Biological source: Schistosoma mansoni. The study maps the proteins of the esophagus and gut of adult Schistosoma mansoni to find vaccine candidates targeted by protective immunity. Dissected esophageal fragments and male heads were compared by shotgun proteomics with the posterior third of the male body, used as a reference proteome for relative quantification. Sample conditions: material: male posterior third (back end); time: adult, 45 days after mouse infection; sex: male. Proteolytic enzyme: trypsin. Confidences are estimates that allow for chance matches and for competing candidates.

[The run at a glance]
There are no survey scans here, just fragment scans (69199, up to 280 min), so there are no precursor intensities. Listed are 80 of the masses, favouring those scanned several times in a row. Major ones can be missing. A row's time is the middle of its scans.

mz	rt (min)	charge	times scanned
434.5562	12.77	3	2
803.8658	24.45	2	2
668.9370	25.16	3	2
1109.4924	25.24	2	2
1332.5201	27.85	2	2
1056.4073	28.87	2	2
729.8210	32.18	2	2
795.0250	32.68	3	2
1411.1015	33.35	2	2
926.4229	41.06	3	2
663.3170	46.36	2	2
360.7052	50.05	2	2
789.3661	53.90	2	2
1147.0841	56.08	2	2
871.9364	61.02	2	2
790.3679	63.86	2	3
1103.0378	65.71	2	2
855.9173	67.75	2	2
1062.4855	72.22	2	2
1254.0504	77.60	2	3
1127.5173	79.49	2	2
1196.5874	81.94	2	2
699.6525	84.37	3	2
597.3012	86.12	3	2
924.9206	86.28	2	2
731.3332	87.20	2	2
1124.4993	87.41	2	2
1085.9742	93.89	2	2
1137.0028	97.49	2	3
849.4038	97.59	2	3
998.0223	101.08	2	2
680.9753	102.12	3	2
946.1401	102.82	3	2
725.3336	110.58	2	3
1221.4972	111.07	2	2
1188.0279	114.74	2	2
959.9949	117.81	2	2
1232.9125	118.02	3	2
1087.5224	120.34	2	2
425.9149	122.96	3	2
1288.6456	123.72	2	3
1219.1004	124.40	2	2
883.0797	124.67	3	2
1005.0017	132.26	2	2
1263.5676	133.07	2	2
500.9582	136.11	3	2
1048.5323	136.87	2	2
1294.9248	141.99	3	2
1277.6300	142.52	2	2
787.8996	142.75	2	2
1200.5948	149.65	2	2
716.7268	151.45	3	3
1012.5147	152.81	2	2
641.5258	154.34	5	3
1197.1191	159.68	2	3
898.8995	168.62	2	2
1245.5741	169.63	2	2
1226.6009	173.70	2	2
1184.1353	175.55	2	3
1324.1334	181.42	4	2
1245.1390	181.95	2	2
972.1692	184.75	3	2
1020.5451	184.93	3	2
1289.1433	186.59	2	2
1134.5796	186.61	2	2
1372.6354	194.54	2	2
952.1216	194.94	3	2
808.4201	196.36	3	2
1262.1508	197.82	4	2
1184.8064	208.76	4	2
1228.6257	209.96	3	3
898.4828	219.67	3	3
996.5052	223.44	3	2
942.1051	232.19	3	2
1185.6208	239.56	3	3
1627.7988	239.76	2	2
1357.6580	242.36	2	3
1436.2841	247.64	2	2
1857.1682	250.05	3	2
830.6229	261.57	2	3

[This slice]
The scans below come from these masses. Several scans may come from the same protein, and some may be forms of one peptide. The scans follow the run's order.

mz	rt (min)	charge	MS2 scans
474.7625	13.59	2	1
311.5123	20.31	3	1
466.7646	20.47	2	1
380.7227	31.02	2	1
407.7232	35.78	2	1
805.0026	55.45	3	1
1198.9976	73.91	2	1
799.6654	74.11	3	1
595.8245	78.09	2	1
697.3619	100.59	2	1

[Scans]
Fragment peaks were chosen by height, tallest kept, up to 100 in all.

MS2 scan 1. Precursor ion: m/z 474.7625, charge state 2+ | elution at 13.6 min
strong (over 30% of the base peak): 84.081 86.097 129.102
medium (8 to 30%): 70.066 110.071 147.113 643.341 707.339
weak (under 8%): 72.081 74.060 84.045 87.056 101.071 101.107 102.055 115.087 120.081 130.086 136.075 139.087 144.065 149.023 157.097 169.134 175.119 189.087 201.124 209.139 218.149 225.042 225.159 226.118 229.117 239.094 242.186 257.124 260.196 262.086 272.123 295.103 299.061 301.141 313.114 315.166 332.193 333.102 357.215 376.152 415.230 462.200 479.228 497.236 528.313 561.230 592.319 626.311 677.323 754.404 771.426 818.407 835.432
Peptide call: LKDIM[Oxidation]NAK - high, 99%
Assigned peaks:
y1-H2O	129.102
imm. K-NH3	84.081
imm. L/I	86.097
y6-CH4SO	643.341
y6	707.339
y1	147.113
y7	835.432
y1-NH3	130.086
y3	332.193
y5-CH4SO	528.313
y4-CH4SO	415.230
y4	479.228
y7-NH3	818.407
y5	592.319
internal-DIM[Oxidation]	376.152
b2	242.186
y2	218.149
imm. K	101.107
y3-NH3	315.166
y2-NH3	201.124
b3	357.215
imm. N	87.056
y4-NH3	462.200
b2-NH3	225.159

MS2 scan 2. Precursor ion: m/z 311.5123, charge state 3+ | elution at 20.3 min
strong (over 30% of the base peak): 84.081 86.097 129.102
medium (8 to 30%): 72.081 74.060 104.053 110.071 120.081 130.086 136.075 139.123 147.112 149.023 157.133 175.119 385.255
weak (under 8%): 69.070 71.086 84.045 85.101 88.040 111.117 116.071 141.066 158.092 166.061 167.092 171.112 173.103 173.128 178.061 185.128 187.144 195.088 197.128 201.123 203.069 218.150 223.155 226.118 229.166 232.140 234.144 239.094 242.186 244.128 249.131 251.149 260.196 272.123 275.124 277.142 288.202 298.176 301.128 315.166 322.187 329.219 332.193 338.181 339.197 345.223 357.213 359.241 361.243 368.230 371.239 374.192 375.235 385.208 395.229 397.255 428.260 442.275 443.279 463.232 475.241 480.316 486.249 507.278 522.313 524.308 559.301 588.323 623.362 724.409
Relative to scan 1, the neutral mass is about 16.00 Da lighter. Recurring here: scan 1's b2, b3, y1, y2 and y3. Moved by the same mass: scan 1's y4 to 463.232.
Peptide call: LKDIMNAK - high, 99%
Assigned peaks:
imm. L/I	86.097
imm. K-NH3	84.081
y1-H2O	129.102
y1	147.112
imm. M	104.053
y1-NH3	130.086
y1^2+	74.060
y2	218.150
b3	357.213
y3	332.193
y2-NH3	201.123
y3-NH3	315.166
b2	242.186
a3	329.219
imm. D	88.040
y4	463.232

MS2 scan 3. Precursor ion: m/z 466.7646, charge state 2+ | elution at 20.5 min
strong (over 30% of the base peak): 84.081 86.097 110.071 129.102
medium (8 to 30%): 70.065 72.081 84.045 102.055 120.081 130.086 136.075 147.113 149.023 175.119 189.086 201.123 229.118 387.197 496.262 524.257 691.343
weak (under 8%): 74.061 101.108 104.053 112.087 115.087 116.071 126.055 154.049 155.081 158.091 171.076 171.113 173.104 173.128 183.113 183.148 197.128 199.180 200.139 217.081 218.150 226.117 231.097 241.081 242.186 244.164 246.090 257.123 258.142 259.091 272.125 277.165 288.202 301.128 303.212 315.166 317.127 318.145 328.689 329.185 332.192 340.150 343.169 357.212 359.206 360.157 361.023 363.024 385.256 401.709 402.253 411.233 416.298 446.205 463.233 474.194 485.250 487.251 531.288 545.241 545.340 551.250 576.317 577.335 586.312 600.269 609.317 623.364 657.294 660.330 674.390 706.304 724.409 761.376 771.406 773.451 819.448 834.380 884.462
The same neutral mass as scan 2, at another charge and at about the same time. Recurring here: that scan's b2, b3, y1, y2, y3 and y4.
Peptide call: LKDIMNAK - high, 99%
Assigned peaks:
y1-H2O	129.102
imm. L/I	86.097
imm. K-NH3	84.081
y1	147.113
y2-NH3	201.123
y6	691.343
y1-NH3	130.086
imm. M	104.053
y2	218.150
y3	332.192
y4	463.233
y5	576.317
y3-NH3	315.166
imm. K	101.108
y7-NH3^2+	401.709
y2-H2O	200.139
b2	242.186
b3	357.212
y4-NH3	446.205
internal-DIM	360.157
internal-MNA	317.127
Probably co-isolated: RTEHLTEENLR, 3+, precursor 466.58. Ions: y1 175.119, y2 288.202, b3 387.197, b4 524.257, y4 531.288, y5 660.330, y6 761.376

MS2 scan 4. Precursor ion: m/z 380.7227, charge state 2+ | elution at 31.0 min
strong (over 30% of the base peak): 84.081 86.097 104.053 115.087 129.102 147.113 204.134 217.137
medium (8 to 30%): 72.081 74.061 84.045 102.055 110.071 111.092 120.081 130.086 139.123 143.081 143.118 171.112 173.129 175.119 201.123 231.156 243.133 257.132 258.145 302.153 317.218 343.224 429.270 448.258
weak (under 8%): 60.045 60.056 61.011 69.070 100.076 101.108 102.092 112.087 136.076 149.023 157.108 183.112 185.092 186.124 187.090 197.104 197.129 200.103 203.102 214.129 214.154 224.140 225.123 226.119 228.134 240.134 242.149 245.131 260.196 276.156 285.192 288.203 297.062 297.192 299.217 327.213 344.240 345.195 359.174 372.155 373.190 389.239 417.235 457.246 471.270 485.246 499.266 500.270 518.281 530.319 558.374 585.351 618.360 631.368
Peptide call: AAGIMIGK - high, 99%
Assigned peaks:
imm. L/I	86.097
a2	115.087
imm. M	104.053
y1-H2O	129.102
imm. K-NH3	84.081
y2	204.134
y1	147.113
y1-NH3	130.086
b2	143.081
y3	317.218
internal-GIM	302.153
y4	448.258
internal-AGI	242.149
y2-H2O	186.124
y6	618.360
b3	200.103
internal-AGIM	373.190
imm. K	101.108

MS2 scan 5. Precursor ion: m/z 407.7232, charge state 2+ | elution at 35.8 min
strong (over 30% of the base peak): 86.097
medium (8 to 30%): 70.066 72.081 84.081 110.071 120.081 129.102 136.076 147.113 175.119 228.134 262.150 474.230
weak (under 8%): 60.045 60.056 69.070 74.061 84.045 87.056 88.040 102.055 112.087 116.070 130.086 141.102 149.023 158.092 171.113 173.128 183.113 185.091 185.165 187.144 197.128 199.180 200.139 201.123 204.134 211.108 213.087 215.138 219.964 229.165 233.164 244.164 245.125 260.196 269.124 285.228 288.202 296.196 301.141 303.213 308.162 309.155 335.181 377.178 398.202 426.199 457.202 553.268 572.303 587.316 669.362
Peptide call: LNIPDSR - high, 99%
Assigned peaks:
imm. L/I	86.097
y2	262.150
imm. P	70.066
b2	228.134
y1	175.119
y4	474.230
b2-NH3	211.108
y1-NH3	158.092
y5	587.316
a2	200.139
imm. N	87.056
imm. S	60.045
y2-NH3	245.125
y3	377.178
imm. D	88.040
imm. R-NH3	112.087
internal-PD-CO	185.091
internal-PD	213.087
y4-NH3	457.202

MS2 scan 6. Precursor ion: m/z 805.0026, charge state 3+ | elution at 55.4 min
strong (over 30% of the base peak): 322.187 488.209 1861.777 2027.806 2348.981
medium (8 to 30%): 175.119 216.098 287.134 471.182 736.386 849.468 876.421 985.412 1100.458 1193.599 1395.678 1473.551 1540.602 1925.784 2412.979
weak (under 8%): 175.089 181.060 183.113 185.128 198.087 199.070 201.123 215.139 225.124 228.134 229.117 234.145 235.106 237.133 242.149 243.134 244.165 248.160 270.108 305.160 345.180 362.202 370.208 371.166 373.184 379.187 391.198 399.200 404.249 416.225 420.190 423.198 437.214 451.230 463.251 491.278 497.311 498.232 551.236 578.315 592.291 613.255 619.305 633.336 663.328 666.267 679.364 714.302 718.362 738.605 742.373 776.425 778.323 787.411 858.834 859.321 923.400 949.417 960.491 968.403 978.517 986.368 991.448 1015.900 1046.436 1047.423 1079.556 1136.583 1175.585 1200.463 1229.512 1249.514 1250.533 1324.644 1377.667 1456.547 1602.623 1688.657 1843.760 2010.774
Peptide call: RSEDPERDDEEDENM[Oxidation]IDFR - high, 99%
Assigned peaks:
b4	488.209
y15-CH4SO	1861.777
y2	322.187
b17-CH4SO	2027.806
precursor	2412.979
b9	1100.458
y1	175.119
b4-NH3	471.182
y15	1925.784
y7-CH4SO	876.421
internal-PERDD	613.255
b3	373.184
b10	1229.512
y2-NH3	305.160
b14^2+	858.834
b12-NH3	1456.547
b6	714.302
b13	1602.623
y7-NH3	923.400
y8-CH4SO	991.448
b8-NH3	968.403
y5-CH4SO	633.336
internal-DPER	498.232
y3	437.214
y3-NH3	420.190
Probably co-isolated: SQAMGGTELGTSSGLSK, 2+, precursor 805.89. Ions: b2 216.098, y2 234.145, b3 287.134, y4 404.249, y6 578.315, y7 679.364, y8 736.386, y9 849.468, y11 1079.556, y12 1136.583, y13 1193.599, y14 1324.644, y15 1395.678

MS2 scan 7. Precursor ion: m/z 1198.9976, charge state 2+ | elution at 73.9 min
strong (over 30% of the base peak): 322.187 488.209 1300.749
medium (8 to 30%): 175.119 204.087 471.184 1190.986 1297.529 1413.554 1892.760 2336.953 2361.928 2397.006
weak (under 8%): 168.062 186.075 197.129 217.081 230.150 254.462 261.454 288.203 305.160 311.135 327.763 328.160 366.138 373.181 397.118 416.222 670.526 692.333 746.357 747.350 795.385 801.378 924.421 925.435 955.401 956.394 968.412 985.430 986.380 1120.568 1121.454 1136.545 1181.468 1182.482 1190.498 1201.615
Relative to scan 6, the neutral mass is about 16.01 Da lighter. Recurring here: that scan's b3, b4, y1 and y2.
Peptide call: RSEDPERDDEEDENMIDFR - fairly high, 90%
Assigned peaks:
b4	488.209
y2	322.187
y1	175.119
y15-NH3	1892.760
y10	1297.529
b4-NH3	471.184
y7	924.421
b3	373.181
b8-NH3	968.412
b8	985.430
y6	795.385
y15^2+	955.401
y2-NH3	305.160
internal-SE	217.081

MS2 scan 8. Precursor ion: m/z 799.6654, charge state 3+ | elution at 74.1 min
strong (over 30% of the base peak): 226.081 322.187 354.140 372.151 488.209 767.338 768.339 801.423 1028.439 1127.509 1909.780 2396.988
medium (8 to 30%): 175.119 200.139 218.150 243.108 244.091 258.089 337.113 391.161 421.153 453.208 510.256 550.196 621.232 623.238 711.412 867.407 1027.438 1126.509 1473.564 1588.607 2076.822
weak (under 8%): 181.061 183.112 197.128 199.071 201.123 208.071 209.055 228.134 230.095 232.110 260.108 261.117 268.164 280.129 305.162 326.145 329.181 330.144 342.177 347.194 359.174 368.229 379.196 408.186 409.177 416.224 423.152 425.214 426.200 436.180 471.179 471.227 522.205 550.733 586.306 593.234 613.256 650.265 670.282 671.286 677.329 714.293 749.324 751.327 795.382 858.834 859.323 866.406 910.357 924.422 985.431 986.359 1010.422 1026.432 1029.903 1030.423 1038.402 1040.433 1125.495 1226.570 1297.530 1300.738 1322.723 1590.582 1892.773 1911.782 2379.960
Same neutral mass as scan 7, at another charge and at about the same time. Recurring here: that scan's b4, b8, y1, y2, y6, y7 and y10.
Peptide call: RSEDPERDDEEDENMIDFR - high, 99%
Assigned peaks:
y2	322.187
b4	488.209
precursor	2396.988
y15	1909.780
y1	175.119
b12	1473.564
b17^2+	1038.402
y7	924.422
internal-PERDD	613.256
b9^2+	550.733
internal-NMI	359.174
b8	985.431
y10	1297.530
b14^2+	858.834
b4-NH3	471.179
y15-NH3	1892.773
y6	795.382
y2-NH3	305.162
b17-NH3^2+	1029.903
Probably co-isolated: ENQVVC[Carbamidomethyl]VPC[Carbamidomethyl]YEAK, 2+, precursor 798.36. Ions: y2 218.150, b2 244.091, y3 347.194, b3 372.151, y4 510.256, y5 670.282, y6 767.338, y7 866.406, y8 1026.432

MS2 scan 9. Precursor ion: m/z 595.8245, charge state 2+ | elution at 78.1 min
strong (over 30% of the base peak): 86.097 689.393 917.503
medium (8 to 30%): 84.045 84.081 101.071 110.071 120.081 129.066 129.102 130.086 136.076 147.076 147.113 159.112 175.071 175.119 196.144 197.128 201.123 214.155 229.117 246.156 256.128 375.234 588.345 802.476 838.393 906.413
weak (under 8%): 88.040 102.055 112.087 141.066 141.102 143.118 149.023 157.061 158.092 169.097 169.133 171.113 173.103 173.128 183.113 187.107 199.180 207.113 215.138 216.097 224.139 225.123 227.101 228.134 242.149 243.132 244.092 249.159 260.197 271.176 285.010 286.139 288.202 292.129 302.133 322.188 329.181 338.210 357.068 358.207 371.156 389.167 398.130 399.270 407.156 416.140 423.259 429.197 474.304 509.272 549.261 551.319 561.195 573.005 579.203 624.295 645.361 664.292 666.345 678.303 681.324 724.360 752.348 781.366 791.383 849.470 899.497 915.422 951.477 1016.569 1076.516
Peptide call: SSVDLTNVSIR - high, 99%
Assigned peaks:
imm. L/I	86.097
y8	917.503
y6	689.393
y7	802.476
y1	175.119
b2	175.071
internal-SI	201.123
y5	588.345
internal-LT-H2O	197.128
a2	147.076
y3	375.234
b3-H2O	256.128
internal-DL	229.117
internal-SV-CO	159.112
b4	389.167
internal-SV	187.107
y4	474.304
y8-H2O	899.497
internal-SI-H2O	183.113
y9	1016.569
internal-TN	216.097
y1-NH3	158.092
internal-SVD	302.133
internal-SI-CO	173.128
internal-LT	215.138
b2-H2O	157.061
y2	288.202
internal-SV-H2O	169.097
y3-NH3	358.207
imm. D	88.040
y2-NH3	271.176
imm. R-NH3	112.087
internal-LTN	329.181
b4-H2O	371.156

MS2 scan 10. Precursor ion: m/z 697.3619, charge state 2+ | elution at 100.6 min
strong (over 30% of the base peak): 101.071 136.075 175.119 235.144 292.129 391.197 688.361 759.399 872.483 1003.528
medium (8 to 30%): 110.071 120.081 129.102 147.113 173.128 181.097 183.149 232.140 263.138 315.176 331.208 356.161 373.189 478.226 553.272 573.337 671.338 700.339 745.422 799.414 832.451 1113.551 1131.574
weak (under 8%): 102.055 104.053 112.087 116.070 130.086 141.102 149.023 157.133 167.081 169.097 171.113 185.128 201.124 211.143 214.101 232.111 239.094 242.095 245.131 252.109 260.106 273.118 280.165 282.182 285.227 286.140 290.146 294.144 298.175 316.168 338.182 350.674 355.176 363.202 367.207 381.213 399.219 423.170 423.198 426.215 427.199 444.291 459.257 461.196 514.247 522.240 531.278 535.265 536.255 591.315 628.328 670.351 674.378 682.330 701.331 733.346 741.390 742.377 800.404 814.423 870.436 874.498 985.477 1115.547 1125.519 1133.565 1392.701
Peptide call: VYQMLAPLSTDR - high, 99%
Assigned peaks:
y6	688.361
imm. Y	136.075
y7	759.399
y1	175.119
y8	872.483
b9	1003.528
imm. Q	101.071
a2	235.144
internal-YQ	292.129
b3	391.197
b2	263.138
y10	1131.574
y6-NH3	671.338
y4	478.226
internal-LS-CO	173.128
internal-PL-CO	183.149
b3-H2O	373.189
internal-LS	201.124
b2-H2O	245.131
internal-QM	260.106
internal-PL	211.143
internal-YQM	423.170
internal-QM-CO	232.111
b4	522.240
internal-PLS-H2O	280.165
internal-PLS	298.175
y7-NH3	742.377
internal-AP	169.097
internal-MLA	316.168
internal-PLSTD	514.247
internal-LA-CO	157.133
imm. R-NH3	112.087
y2-NH3	273.118
internal-LA	185.128
y7-H2O	741.390
y5	591.315
y4-NH3	461.196
internal-AP-CO	141.102
imm. M	104.053
y6-H2O	670.351
internal-LAP	282.182
internal-YQML	536.255
a3	363.202
y2	290.146

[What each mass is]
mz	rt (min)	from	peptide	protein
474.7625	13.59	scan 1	LKDIM[Oxidation]NAK	KH domain-containing protein (A0A5K4F190)
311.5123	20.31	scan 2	LKDIMNAK	KH domain-containing protein (A0A5K4F190)
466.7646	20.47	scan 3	LKDIMNAK	KH domain-containing protein (A0A5K4F190)
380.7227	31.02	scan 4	AAGIMIGK	KH domain-containing protein (A0A5K4F190)
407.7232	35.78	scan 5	LNIPDSR	KH domain-containing protein (A0A5K4F190)
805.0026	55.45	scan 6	RSEDPERDDEEDENM[Oxidation]IDFR	KH domain-containing protein (A0A5K4F190)
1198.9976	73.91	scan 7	RSEDPERDDEEDENMIDFR	KH domain-containing protein (A0A5K4F190)
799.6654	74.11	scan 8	RSEDPERDDEEDENMIDFR	KH domain-containing protein (A0A5K4F190)
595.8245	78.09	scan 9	SSVDLTNVSIR	KH domain-containing protein (A0A5K4F190)
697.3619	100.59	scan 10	VYQMLAPLSTDR	KH domain-containing protein (A0A5K4F190)

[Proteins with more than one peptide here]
- Scans 1, 2, 3, 4, 5, 6, 7, 8, 9 and 10: 6 peptides of KH domain-containing protein (A0A5K4F190). These scans cover residues 20-30, 37-44, 60-66, 92-99, 118-136 and 169-180 of its 453 residues.